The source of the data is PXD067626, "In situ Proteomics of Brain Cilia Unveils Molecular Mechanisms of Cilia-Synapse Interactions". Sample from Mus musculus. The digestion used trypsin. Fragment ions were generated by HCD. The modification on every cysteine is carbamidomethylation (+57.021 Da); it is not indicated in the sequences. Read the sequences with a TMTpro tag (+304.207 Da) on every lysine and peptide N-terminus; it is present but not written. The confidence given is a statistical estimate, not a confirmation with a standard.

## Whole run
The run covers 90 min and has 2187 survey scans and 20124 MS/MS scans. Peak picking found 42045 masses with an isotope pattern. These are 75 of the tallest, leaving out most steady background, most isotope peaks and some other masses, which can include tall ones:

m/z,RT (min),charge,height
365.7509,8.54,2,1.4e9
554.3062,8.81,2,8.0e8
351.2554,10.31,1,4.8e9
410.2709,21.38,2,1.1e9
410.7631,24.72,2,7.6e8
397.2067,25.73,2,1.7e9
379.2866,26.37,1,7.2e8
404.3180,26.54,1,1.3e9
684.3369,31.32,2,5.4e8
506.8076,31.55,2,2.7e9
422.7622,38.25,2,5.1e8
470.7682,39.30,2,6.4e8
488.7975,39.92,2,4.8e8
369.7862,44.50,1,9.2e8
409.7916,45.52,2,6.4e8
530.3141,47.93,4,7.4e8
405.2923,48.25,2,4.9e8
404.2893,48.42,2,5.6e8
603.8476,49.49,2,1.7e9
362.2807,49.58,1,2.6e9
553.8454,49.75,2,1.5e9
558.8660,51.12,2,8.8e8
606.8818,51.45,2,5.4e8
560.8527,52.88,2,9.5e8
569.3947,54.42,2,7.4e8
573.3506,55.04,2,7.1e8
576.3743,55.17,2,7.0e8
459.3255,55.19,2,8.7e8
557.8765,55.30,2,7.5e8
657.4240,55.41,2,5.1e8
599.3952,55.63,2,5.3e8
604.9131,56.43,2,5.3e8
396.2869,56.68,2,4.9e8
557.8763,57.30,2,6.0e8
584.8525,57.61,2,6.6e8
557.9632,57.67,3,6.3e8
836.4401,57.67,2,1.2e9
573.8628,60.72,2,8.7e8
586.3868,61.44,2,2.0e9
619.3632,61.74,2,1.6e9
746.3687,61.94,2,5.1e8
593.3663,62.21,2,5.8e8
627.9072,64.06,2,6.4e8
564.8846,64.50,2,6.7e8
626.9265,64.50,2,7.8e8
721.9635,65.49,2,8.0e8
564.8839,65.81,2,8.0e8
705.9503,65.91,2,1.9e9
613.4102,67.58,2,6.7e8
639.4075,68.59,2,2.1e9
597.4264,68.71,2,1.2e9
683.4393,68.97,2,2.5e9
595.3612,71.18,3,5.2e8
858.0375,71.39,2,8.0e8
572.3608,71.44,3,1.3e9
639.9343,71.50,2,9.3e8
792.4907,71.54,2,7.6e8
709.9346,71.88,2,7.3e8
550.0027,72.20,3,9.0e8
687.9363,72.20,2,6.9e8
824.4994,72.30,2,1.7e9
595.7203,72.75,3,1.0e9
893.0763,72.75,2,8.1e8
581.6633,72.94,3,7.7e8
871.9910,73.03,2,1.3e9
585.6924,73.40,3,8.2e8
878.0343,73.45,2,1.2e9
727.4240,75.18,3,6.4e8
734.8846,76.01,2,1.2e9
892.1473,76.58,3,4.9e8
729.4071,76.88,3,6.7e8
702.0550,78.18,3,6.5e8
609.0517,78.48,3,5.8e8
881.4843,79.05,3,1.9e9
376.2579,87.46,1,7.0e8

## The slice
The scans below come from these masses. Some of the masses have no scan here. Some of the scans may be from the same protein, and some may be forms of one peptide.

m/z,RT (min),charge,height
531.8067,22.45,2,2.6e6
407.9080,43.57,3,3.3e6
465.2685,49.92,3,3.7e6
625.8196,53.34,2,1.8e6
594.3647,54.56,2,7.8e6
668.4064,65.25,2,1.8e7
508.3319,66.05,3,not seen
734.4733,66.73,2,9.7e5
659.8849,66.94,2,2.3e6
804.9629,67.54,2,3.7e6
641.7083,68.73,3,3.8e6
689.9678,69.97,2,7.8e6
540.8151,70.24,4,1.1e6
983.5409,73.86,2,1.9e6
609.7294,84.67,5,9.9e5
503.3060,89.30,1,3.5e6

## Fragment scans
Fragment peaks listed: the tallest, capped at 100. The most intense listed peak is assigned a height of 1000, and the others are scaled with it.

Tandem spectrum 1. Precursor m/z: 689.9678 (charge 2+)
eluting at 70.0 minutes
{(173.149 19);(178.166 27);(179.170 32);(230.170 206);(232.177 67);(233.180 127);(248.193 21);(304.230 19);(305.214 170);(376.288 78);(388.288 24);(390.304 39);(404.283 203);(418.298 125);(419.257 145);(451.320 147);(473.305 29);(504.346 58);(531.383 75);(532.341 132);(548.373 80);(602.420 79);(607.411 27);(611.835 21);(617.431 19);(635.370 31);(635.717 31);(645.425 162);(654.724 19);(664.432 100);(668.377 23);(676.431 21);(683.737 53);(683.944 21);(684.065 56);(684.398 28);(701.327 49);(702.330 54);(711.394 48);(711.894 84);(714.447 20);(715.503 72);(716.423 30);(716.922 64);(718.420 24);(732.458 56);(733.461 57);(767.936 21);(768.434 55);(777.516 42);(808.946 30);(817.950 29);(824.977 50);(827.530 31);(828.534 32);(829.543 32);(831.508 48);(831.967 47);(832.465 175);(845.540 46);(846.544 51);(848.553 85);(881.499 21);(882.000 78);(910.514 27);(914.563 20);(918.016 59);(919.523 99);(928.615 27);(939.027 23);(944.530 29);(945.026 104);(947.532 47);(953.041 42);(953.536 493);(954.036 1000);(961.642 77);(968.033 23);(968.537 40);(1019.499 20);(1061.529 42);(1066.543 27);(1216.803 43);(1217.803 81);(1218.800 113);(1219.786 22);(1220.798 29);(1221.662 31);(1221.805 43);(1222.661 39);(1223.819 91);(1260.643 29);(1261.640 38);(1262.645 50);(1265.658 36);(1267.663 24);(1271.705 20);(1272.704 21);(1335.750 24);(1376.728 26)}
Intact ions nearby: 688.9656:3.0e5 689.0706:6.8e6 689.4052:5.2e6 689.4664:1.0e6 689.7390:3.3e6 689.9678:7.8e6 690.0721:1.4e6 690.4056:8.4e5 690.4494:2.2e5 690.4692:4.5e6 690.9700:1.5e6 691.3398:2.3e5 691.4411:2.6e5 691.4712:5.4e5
Fragment annotation:
tag ion 305.214
y1 451.320
b1 418.298
y4 664.432
y6 848.553
b3 602.420
y7 961.642
b2 531.383
b4 715.503
y5 777.516
a1 390.304
b6 829.543
y3 607.411
b7 928.615
Best hit: LIAIGGVK
Est. probability: 90%
Alternatives: none
From: PDZ domain-containing protein 8 (Pdzd8, B9EJ80)

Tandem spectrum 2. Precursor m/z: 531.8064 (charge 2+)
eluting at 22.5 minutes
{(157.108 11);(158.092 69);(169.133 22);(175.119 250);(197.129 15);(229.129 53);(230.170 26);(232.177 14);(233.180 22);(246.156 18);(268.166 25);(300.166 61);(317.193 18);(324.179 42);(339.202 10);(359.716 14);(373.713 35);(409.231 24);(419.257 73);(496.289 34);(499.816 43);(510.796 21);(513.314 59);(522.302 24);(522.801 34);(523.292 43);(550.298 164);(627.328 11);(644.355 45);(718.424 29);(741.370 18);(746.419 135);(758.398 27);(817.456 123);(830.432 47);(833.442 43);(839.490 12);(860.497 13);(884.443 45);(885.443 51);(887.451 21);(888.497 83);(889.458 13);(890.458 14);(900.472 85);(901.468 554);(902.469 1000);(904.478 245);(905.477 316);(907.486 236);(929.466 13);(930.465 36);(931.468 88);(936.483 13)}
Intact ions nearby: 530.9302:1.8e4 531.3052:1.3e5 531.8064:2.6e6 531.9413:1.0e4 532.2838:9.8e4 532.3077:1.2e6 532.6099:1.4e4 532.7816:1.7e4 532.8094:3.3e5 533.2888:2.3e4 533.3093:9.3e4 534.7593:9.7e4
Fragment annotation:
y1 175.119
b2 550.298
b4 746.419
b5 817.456
b6 888.497
b1 419.257
y1-17 158.092
y3-17 300.166
y5 513.314
y2-17 229.129
y6 644.355
precursor-17^2 523.292
precursor-18^2 522.801
y5-17 496.289
a4 718.424
int(PVA) 268.166
a2 522.302
y3 317.193
y2 246.156
a6 860.497
y6-17 627.328
y1-18 157.108
int(PVAA) 339.202
Best hit: NMPVAAR
Est. probability: 98%
Alternatives: none
From: V-type proton ATPase catalytic subunit A (Atp6v1a, P50516)

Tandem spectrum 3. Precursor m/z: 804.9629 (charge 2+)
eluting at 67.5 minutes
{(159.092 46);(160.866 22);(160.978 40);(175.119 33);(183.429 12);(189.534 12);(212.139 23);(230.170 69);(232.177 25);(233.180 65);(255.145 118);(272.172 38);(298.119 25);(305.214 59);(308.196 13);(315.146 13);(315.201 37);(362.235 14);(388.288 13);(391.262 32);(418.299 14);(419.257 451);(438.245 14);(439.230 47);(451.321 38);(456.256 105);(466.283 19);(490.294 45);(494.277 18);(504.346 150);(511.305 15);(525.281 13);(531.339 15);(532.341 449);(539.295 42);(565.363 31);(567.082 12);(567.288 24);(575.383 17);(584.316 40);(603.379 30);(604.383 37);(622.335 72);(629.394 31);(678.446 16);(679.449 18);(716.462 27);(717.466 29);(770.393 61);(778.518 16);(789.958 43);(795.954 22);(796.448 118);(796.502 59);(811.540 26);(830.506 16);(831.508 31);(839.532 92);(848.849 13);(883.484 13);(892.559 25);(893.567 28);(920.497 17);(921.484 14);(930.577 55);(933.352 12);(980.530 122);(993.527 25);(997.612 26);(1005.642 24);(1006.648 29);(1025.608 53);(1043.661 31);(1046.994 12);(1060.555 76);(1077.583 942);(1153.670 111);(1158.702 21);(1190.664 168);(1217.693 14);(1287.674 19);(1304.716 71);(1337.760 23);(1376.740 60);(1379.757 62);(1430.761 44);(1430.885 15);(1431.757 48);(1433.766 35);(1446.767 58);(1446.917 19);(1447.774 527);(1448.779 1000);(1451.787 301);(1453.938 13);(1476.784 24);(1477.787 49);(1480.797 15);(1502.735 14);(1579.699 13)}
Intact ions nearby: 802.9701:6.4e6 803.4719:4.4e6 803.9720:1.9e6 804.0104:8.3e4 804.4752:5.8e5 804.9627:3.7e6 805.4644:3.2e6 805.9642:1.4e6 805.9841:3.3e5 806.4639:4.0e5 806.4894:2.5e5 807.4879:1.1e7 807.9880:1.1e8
Fragment annotation:
y9 1077.583
b1 419.257
b2 532.341
y10 1190.664
a2 504.346
y8 980.530
y2-17 255.145
precursor-17^2 796.448
b7 1153.670
y4 456.256
b5 839.532
y9-17 1060.555
int(PPLWQ) 622.335
y6 770.393
tag ion 305.214
b6 1025.608
y4-17 439.230
imm W 159.092
y9^2 539.295
y5 584.316
y2 272.172
y1 175.119
a1 391.262
b3 629.394
a6 997.612
a5 811.540
y5-17 567.288
b9 1337.760
precursor-18^2 795.954
int(PPLW) 494.277
y4-18 438.245
int(LPP) 308.196
int(PLWQ) 525.281
int(WQ) 315.146
y7 883.484
Best hit: NLPPLWQPSPR
Est. probability: 99%
Alternatives: none
From: Small G protein signaling modulator 1 (Sgsm1, Q8BPQ7)

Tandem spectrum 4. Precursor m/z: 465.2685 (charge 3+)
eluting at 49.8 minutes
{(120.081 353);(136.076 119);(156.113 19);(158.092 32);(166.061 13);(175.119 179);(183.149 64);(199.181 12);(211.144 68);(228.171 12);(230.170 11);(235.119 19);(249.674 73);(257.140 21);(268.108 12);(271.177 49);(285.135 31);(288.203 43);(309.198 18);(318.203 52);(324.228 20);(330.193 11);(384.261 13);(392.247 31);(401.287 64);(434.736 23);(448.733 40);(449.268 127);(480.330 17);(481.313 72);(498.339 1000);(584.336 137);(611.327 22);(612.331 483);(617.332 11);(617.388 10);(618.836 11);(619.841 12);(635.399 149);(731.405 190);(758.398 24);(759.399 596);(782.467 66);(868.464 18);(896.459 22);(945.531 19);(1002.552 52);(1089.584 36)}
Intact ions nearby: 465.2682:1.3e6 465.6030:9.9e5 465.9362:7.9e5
Fragment annotation:
y4 498.339
b4 759.399
b3 612.331
imm F 120.081
a4 731.405
y1 175.119
y5 635.399
a3 584.336
b2 449.268
imm Y 136.076
y4^2 249.674
y4-17 481.313
int(PL) 211.144
y6 782.467
int(PL-28) 183.149
y3 401.287
y8 1002.552
y5^2 318.203
y2-17 271.177
y2 288.203
b5^2 448.733
y1-17 158.092
int(FH) 285.135
b1 392.247
b5 896.459
int(FH-28) 257.140
int(PLL) 324.228
y7 945.531
int(HP) 235.119
a5 868.464
y4-18 480.330
y3-17 384.261
Best hit: SGYFHPLLR
Est. probability: 99%
Alternatives: none
From: Delta-aminolevulinic acid dehydratase (Alad, P10518)

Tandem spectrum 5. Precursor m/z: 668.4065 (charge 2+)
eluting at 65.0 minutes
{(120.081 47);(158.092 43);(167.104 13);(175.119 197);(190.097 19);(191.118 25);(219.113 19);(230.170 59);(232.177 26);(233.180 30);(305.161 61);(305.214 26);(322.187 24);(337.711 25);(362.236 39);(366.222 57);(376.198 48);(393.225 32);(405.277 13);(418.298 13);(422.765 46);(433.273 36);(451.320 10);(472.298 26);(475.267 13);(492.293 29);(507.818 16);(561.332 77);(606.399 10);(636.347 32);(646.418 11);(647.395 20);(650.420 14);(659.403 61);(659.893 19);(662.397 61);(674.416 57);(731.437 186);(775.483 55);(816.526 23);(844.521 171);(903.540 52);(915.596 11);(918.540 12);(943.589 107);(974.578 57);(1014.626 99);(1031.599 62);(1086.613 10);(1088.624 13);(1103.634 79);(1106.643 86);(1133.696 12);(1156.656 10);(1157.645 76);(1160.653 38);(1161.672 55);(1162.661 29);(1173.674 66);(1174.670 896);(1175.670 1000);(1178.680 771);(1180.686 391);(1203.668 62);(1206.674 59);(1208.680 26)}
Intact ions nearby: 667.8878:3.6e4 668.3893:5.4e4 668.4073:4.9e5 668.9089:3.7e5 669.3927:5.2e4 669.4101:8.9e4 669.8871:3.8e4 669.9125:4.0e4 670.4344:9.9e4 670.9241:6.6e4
Fragment annotation:
y1 175.119
b5 731.437
b6 844.521
b7 943.589
b8 1014.626
b3 561.332
y6 662.397
y2-17 305.161
precursor-18^2 659.403
b4 674.416
y9 974.578
y7 775.483
y8 903.540
y3-17 376.198
imm F 120.081
y1-17 158.092
b1 362.236
b2 433.273
y3 393.225
y4 492.293
tag ion 305.214
y2 322.187
a6 816.526
precursor-17^2 659.893
y4-17 475.267
a2 405.277
a4 646.418
a7 915.596
Best hit: GAQLGLVAFR
Est. probability: 99%
Alternatives: none
From: Mitochondrial chaperone BCS1 (Bcs1l, Q9CZP5)

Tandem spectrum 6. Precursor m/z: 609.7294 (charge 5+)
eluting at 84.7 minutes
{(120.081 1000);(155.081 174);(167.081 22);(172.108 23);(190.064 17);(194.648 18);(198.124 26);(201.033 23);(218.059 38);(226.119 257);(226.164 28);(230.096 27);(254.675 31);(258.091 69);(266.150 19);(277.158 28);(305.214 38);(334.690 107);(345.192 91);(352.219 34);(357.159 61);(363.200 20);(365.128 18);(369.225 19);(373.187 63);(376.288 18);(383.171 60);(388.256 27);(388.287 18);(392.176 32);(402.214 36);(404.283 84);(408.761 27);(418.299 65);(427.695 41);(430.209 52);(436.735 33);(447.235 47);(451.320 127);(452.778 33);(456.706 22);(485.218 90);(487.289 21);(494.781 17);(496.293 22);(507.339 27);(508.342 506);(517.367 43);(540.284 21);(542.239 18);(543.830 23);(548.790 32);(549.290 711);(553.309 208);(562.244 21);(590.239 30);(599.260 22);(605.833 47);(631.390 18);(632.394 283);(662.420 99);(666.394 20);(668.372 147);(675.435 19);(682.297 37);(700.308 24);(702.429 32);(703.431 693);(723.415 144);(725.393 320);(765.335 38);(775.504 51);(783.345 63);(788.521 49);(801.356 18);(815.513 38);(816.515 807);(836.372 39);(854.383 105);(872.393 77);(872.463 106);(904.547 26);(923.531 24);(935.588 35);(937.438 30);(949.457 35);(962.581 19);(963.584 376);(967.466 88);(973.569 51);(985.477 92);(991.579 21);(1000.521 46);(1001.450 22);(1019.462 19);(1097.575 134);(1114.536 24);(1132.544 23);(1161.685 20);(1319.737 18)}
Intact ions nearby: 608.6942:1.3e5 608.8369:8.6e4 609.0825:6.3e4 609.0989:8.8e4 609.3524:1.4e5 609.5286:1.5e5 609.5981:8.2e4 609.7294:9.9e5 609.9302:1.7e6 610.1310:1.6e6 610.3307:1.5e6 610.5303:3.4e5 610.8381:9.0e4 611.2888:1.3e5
Fragment annotation:
imm F 120.081
b5 816.515
y8^2 549.290
b4 703.431
y2 508.342
b6 963.584
y4 725.393
b3 632.394
int(PGA) 226.119
int(PG) 155.081
y3 668.372
y8 1097.575
y1 451.320
y3^2 334.690
y5 872.463
int(PCVQ) 485.218
b1 404.283
int(PC) 258.091
int(PGAF) 373.187
int(PCV) 357.159
int(PGAFG) 430.209
a5 788.521
y9^2 605.833
y7 1000.521
b2 517.367
tag ion 305.214
int(GC) 218.059
a6 935.588
y5^2 436.735
y2^2 254.675
int(PGAFGC) 590.239
y1^2 226.164
int(PC-28) 230.096
int(PCVQGG) 599.260
y4^2 363.200
a4 675.435
int(FGC) 365.128
b9 1319.737
int(PCVQG) 542.239
a1 376.288
int(GC-28) 190.064
Best hit: VLDALFPCVQGGTTAIPGAFGCGK
Est. probability: 99%
Alternatives: none
From: V-type proton ATPase catalytic subunit A (Atp6v1a, P50516)
Apparently also in the isolation window: IPFLESLGLPSPPR/3 at m/z 609.69, with y3 369.225, y5 553.309, b3 662.420, y6 666.394, y7 723.415, b4 775.504, b5 904.547, y9 923.531, b6 991.579, b8 1161.685

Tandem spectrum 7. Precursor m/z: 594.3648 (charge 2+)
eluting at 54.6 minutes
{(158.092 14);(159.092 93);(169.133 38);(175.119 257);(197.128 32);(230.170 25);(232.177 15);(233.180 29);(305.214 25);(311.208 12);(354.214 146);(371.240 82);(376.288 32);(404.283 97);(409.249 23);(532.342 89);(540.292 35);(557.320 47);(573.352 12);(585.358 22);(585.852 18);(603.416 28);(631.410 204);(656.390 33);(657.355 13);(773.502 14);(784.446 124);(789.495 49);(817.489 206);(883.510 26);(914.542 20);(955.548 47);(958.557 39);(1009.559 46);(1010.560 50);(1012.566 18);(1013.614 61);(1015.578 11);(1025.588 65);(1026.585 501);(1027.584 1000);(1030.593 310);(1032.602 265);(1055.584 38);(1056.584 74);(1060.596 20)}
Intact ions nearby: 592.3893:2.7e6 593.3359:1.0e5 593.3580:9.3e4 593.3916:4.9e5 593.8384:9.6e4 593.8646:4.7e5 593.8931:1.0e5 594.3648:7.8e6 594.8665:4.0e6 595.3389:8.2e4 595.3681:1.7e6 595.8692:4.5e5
Fragment annotation:
y1 175.119
b4 817.489
b3 631.410
y3-17 354.214
y6 784.446
b1 404.283
imm W 159.092
b2 532.342
y3 371.240
b6 1013.614
a4 789.495
y4 557.320
y4-17 540.292
y5 656.390
a1 376.288
a3 603.416
tag ion 305.214
precursor-18^2 585.358
b5 914.542
precursor-17^2 585.852
y1-17 158.092
Best hit: VQVWPVR
Est. probability: 99%
Alternatives: none
From: V-type proton ATPase catalytic subunit A (Atp6v1a, P50516)

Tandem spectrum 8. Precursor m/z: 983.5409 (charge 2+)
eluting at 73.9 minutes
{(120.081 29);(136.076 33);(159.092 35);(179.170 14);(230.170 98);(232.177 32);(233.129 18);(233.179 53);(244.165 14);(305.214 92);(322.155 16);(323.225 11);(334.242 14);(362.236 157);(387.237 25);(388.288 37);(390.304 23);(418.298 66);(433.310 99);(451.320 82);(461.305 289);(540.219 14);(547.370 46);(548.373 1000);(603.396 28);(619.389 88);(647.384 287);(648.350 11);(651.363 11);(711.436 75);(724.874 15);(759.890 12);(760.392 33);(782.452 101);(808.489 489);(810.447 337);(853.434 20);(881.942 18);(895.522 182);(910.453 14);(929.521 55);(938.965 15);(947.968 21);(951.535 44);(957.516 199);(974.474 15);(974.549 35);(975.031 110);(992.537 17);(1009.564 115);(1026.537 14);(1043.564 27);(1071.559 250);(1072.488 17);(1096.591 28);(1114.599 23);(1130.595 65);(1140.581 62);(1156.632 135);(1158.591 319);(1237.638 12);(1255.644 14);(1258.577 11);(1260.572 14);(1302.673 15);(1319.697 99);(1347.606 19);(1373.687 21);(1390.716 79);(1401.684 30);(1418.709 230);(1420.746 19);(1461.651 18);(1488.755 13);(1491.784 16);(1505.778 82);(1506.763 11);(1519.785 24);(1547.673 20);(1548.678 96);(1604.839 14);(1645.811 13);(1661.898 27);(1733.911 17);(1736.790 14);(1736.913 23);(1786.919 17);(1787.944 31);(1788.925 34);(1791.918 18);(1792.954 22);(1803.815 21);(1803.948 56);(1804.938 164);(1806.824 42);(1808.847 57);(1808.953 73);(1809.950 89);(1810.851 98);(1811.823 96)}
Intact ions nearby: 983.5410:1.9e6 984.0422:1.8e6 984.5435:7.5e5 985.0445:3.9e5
Fragment annotation:
y2 548.373
y4 808.489
b4 810.447
b7 1158.591
b2 461.305
b3 647.384
b6 1071.559
b9 1418.709
b5 957.516
y5 895.522
b1 362.236
y7 1156.632
y6 1009.564
precursor-17^2 975.031
a4 782.452
y8 1319.697
a2 433.310
tag ion 305.214
a3 619.389
y1 451.320
y9 1505.778
a9 1390.716
y3 711.436
a7 1130.595
b7-18 1140.581
a5 929.521
imm W 159.092
imm Y 136.076
b9-17 1401.684
imm F 120.081
a6 1043.564
y6-17 992.537
y8-17 1302.673
y10 1604.839
b8 1255.644
a1 334.242
y9-17 1488.755
b8-18 1237.638
Best hit: GVWYFNSPYPK
Est. probability: 99%
Alternatives: none
From: Myelin-associated glycoprotein (Mag, P20917)

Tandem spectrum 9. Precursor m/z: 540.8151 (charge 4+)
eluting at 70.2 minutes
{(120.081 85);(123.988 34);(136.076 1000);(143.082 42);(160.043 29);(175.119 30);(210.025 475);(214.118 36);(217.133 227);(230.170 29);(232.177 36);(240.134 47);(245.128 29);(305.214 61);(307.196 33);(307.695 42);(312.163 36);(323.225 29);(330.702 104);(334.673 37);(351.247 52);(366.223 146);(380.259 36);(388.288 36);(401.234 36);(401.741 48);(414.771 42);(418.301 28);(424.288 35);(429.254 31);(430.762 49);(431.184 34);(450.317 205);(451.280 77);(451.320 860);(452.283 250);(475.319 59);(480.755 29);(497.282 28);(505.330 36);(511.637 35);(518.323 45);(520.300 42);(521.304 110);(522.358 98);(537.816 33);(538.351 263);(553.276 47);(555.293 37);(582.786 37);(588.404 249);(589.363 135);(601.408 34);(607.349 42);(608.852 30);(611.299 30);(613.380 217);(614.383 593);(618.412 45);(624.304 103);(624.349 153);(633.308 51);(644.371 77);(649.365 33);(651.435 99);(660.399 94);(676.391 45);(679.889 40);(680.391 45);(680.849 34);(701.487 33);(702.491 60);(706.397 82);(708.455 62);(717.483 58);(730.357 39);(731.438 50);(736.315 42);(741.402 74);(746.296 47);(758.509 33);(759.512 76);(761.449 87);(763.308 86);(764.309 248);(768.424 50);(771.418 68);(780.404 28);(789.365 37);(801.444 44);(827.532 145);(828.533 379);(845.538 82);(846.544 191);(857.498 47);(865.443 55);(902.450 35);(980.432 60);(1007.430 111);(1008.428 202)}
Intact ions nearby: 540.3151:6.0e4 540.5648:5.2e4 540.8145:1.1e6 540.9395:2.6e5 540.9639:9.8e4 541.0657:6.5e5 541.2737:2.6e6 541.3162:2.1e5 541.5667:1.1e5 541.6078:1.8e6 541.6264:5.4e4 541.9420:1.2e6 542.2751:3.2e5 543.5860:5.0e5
Fragment annotation: nothing assigned
Best hit: unidentified

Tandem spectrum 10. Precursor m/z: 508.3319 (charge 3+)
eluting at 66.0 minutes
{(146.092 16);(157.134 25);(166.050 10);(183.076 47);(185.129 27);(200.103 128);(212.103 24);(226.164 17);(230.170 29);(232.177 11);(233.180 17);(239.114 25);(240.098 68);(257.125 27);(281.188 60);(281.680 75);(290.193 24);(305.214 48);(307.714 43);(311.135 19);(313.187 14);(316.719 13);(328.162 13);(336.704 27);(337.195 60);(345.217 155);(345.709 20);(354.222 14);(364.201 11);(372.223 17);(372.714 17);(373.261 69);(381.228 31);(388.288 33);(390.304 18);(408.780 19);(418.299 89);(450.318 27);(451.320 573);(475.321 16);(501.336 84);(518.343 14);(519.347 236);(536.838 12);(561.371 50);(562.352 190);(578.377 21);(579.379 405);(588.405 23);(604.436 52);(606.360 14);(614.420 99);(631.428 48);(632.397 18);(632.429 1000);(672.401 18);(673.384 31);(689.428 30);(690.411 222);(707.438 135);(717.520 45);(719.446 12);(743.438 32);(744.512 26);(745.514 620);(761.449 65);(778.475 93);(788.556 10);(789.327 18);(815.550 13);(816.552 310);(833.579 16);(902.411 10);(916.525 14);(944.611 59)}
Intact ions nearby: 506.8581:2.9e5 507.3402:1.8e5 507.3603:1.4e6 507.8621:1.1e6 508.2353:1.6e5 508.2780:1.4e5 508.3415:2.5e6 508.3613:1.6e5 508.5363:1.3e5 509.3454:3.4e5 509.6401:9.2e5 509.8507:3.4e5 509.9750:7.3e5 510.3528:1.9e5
Fragment annotation:
b3 632.429
b4 745.514
y1 451.320
y2 579.379
b5 816.552
b2 519.347
y3-17 690.411
y2-17 562.352
y3 707.438
int(AQ) 200.103
b3-18 614.420
y4 778.475
b1 418.299
b2-18 501.336
y2-17^2 281.680
y4-17 761.449
b6 944.611
a3 604.436
y2-18 561.371
tag ion 305.214
a4 717.520
y4-17^2 381.228
y3-18 689.428
int(LA) 185.129
int(QQ) 257.125
int(LA-28) 157.134
y2^2 290.193
y3-17^2 345.709
a1 390.304
y1^2 226.164
y3^2 354.222
int(LAQ) 313.187
int(AQQ) 328.162
a5 788.556
Best hit: LTLLAQQK
Est. probability: 99%
Alternatives: none
From: Long-chain-fatty-acid--CoA ligase 4 (Acsl4, Q9QUJ7)

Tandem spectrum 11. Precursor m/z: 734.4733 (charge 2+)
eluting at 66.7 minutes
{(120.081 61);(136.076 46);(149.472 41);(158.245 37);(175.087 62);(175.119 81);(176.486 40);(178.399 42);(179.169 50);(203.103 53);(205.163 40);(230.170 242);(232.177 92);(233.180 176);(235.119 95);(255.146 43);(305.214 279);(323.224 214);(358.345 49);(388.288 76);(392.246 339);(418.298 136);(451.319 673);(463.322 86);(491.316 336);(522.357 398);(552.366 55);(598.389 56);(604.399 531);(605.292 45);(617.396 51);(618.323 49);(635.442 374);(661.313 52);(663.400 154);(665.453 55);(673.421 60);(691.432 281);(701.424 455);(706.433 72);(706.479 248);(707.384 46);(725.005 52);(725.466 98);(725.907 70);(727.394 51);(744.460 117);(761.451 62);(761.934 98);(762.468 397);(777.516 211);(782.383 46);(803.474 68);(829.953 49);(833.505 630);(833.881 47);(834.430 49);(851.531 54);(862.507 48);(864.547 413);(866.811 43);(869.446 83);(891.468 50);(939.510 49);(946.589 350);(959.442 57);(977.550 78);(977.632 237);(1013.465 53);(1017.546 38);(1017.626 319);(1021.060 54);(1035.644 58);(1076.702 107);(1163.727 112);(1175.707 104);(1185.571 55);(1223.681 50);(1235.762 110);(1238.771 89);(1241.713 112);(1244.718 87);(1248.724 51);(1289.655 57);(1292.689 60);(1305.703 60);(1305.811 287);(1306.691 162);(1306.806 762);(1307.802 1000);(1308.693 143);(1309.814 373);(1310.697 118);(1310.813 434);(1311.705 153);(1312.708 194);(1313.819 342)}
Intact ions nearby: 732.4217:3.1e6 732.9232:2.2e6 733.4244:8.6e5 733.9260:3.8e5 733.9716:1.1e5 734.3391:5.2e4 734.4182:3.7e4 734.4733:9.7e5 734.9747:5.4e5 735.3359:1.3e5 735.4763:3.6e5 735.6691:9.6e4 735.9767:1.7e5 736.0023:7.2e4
Fragment annotation:
y1 451.319
b6 833.505
b3 604.399
y6 864.547
y2 522.357
b5 762.468
y3 635.442
b7 946.589
b1 392.246
b2 491.316
b8 1017.626
b4 691.432
tag ion 305.214
y4 706.479
y7 977.632
y5 777.516
b5-18 744.460
y8 1076.702
precursor-18^2 725.466
a2 463.322
b4-18 673.421
Best hit: SVLSAALAK
Est. probability: 99%
Alternatives: none
From: PDZ domain-containing protein 8 (Pdzd8, B9EJ80)

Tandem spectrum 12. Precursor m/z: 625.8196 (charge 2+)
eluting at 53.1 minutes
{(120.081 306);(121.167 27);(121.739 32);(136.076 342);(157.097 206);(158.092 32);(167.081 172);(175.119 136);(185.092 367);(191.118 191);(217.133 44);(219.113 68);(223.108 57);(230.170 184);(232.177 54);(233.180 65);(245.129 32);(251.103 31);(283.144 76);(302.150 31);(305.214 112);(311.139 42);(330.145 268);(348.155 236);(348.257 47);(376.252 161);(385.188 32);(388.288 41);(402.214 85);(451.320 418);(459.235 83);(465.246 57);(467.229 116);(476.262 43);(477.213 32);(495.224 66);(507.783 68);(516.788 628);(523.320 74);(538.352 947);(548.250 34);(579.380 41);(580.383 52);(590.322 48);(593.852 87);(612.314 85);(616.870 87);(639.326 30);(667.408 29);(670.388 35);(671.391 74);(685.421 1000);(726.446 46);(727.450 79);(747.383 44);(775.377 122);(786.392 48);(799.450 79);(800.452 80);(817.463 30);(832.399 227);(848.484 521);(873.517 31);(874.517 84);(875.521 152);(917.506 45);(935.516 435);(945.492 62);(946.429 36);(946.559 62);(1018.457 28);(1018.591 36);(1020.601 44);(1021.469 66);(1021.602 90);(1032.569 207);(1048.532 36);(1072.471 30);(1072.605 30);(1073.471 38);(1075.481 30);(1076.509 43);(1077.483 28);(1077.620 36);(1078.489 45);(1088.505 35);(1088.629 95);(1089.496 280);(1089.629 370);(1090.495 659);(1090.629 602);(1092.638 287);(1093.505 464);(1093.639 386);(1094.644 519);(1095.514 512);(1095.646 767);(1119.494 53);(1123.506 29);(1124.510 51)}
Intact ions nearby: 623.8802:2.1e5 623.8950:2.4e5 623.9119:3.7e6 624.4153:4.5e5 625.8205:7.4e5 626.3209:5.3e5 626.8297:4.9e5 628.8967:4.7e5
Fragment annotation:
imm Y 136.076
imm F 120.081
b4 832.399
y1 175.119
b3 775.377
tag ion 305.214
b2 612.314
y3-17 402.214
y4-17 459.235
b1 465.246
y6 786.392
a3 747.383
y4 476.262
y1-17 158.092
y6-17^2 385.188
y5 639.326
Best hit: CFYGPFR
Est. probability: 60%
Alternatives: none
From: Delta-aminolevulinic acid dehydratase (Alad, P10518), if the peptide is right

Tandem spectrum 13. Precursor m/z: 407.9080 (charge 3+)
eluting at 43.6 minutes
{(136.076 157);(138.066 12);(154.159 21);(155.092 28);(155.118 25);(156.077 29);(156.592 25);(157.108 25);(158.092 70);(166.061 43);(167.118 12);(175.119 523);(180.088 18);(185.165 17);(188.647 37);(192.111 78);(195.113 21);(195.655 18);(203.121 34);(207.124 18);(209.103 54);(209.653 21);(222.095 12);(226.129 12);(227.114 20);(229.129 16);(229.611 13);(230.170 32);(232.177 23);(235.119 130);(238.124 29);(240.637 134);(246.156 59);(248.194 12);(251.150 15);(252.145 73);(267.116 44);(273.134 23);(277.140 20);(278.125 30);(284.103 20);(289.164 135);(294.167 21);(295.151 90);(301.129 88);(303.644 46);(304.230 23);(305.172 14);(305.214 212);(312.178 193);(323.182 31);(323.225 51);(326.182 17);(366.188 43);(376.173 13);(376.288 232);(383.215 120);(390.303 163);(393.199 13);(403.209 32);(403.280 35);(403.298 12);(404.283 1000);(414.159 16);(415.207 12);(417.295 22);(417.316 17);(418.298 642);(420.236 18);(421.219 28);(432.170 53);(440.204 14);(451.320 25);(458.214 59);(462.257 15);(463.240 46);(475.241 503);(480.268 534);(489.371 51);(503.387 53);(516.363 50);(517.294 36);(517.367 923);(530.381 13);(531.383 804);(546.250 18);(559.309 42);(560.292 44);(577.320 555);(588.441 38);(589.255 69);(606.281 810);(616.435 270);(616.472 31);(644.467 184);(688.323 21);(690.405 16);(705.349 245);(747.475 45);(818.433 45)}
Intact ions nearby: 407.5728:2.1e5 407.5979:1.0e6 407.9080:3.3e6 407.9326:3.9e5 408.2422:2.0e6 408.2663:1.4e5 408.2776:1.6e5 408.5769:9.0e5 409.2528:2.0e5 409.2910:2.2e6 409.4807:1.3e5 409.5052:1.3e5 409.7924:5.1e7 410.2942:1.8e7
Fragment annotation:
b1 404.283
b2 517.367
y4 606.281
y1 175.119
y3 475.241
b3 616.435
y5 705.349
a1 376.288
tag ion 305.214
y2 312.178
imm Y 136.076
y2-17 295.151
int(YH) 301.129
y1-17 158.092
y4-17 589.255
y3-17 458.214
int(MYH) 432.170
a2 489.371
y4^2 303.644
y6 818.433
b4 747.475
a3 588.441
y3^2 238.124
y2^2 156.592
y1-18 157.108
int(YH-28) 273.134
y5-17 688.323
y2-18 294.167
y3-17^2 229.611
Best hit: VLVMYHR
Est. probability: 99%
Alternatives: none
From: Cullin-2 (Cul2, Q9D4H8)

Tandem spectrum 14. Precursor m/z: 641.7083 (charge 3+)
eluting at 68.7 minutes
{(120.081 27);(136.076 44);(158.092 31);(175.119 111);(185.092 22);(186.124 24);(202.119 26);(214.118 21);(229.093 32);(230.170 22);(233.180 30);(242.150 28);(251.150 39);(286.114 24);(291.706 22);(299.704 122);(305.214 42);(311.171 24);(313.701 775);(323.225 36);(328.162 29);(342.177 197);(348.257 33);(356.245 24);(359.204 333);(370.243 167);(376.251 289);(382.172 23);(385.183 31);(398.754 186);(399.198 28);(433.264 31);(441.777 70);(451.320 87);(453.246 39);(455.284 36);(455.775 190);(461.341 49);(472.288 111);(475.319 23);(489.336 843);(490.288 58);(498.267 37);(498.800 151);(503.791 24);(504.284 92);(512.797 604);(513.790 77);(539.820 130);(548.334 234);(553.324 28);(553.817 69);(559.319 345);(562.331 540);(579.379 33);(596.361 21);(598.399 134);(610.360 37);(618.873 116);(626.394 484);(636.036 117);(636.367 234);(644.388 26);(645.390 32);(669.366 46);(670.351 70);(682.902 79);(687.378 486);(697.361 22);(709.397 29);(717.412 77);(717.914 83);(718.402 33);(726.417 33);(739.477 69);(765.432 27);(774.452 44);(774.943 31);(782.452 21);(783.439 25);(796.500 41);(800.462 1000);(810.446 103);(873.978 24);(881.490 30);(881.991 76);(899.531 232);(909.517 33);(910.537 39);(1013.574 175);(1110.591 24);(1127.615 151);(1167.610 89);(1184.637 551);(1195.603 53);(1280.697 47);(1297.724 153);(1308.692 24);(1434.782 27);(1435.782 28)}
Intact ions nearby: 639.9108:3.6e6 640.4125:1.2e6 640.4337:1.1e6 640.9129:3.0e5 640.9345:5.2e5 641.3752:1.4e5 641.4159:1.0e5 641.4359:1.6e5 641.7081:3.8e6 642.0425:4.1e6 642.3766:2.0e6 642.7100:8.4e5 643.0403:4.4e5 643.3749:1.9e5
Fragment annotation:
y7 800.462
b2 489.336
b3^2 313.701
b7^2 512.797
y11 1184.637
b8^2 562.331
y6 687.378
b3 626.394
y5 559.319
y3 359.204
b1 376.251
precursor-17^3 iso1 636.367
y8 899.531
y3-17 342.177
b6^2 455.775
b5^2 398.754
y9 1013.574
b4^2 370.243
y12 1297.724
y10 1127.615
a3 598.399
precursor-17^3 636.036
b9^2 618.873
y1 175.119
y4 472.288
b7-17^2 504.284
y11-17 1167.610
b11-18^2 iso1 717.914
b10^2 682.902
b11-18^2 717.412
y6-17 670.351
b8-17^2 553.817
b4 739.477
a2 461.341
y12-17 1280.697
y6-18 669.366
b12-17^2 774.452
tag ion 305.214
b5 796.500
b6 910.537
int(LH) 251.150
b9-17^2 610.360
b11^2 726.417
a1 348.257
int(NN) 229.093
y1-17 158.092
int(GNNV) 385.183
int(NNV) 328.162
int(LGNN) 399.198
int(LQ) 242.150
b8-18^2 553.324
y13 iso1 1435.782
y14-18^2 765.432
y13 1434.782
y7-17 783.439
int(GNN) 286.114
y10-17 1110.591
b7-18^2 503.791
int(NV-28) 186.124
int(PS) 185.092
int(NV) 214.118
y7-18 782.452
Best hit: ALHLGNNVLQSLPSR
Est. probability: 99%
Alternatives: none
From: Volume-regulated anion channel subunit LRRC8A (Lrrc8a, Q80WG5)

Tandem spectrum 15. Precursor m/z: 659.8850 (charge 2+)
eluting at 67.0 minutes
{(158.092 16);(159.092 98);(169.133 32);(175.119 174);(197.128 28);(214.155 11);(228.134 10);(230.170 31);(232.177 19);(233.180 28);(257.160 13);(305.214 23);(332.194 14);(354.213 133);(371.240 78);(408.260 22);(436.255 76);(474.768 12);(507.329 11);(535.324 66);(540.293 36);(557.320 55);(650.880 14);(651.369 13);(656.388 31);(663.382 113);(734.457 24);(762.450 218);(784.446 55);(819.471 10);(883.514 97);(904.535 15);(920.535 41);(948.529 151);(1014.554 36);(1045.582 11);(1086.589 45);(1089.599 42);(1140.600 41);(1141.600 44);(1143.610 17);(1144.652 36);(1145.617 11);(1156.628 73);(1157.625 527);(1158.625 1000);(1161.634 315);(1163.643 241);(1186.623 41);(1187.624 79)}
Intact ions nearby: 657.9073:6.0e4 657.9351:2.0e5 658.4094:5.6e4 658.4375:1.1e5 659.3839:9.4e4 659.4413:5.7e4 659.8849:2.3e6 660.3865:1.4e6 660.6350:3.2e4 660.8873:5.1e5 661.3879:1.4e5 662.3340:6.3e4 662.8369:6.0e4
Compared with scan 7, this peptide measures about 131.04 Da heavier. Recurring here: scan 7's y1, y3, y4, y5 and y6. Moved by the same mass: scan 7's b1 to 535.324 (b2 here), b2 to 663.382 (b3 here), b3 to 762.450 (b4 here), b4 to 948.529 (b5 here), b5 to 1045.582 (b6 here).
Fragment annotation:
b4 762.450
y1 175.119
b5 948.529
y3-17 354.213
b3 663.382
imm W 159.092
y7 883.514
y3 371.240
b1 436.255
b2 535.324
y6 784.446
y4 557.320
a5 920.535
y4-17 540.293
b7 1144.652
y5 656.388
a4 734.457
tag ion 305.214
a1 408.260
y1-17 158.092
precursor-18^2 650.880
y2-17 257.160
precursor-17^2 651.369
a2 507.329
b6 1045.582
Best hit: MVQVWPVR
Est. probability: 99%
Alternatives: none
From: V-type proton ATPase catalytic subunit A (Atp6v1a, P50516)

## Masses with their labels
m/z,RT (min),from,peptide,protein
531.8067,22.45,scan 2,NMPVAAR,Atp6v1a
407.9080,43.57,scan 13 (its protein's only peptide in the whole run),VLVMYHR,Cul2 (rests on one peptide)
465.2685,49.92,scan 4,SGYFHPLLR,Alad
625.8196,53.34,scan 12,CFYGPFR (uncertain),"Alad, if the peptide is right"
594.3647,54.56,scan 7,VQVWPVR,Atp6v1a
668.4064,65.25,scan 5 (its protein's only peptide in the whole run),GAQLGLVAFR,Bcs1l (rests on one peptide)
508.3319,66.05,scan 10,LTLLAQQK,Acsl4
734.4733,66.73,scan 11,SVLSAALAK,Pdzd8
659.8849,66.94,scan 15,MVQVWPVR,Atp6v1a
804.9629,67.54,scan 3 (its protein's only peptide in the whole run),NLPPLWQPSPR,Sgsm1 (rests on one peptide)
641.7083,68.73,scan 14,ALHLGNNVLQSLPSR,Lrrc8a
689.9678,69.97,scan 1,LIAIGGVK,Pdzd8
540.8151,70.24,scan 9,unlabelled,-
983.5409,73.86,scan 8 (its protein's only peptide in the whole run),GVWYFNSPYPK,Mag (rests on one peptide)
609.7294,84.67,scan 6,VLDALFPCVQGGTTAIPGAFGCGK,Atp6v1a
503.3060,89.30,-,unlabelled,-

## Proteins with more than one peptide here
- Scans 1 and 11: 2 peptides of PDZ domain-containing protein 8 (Pdzd8, B9EJ80). These scans cover residues 415-422 and 1064-1072 of its 1147 residues.
- Scans 2, 6, 7 and 15: 4 peptides of V-type proton ATPase catalytic subunit A (Atp6v1a, P50516). These scans cover residues 205-212, 233-256 and 317-323 of its 617 residues.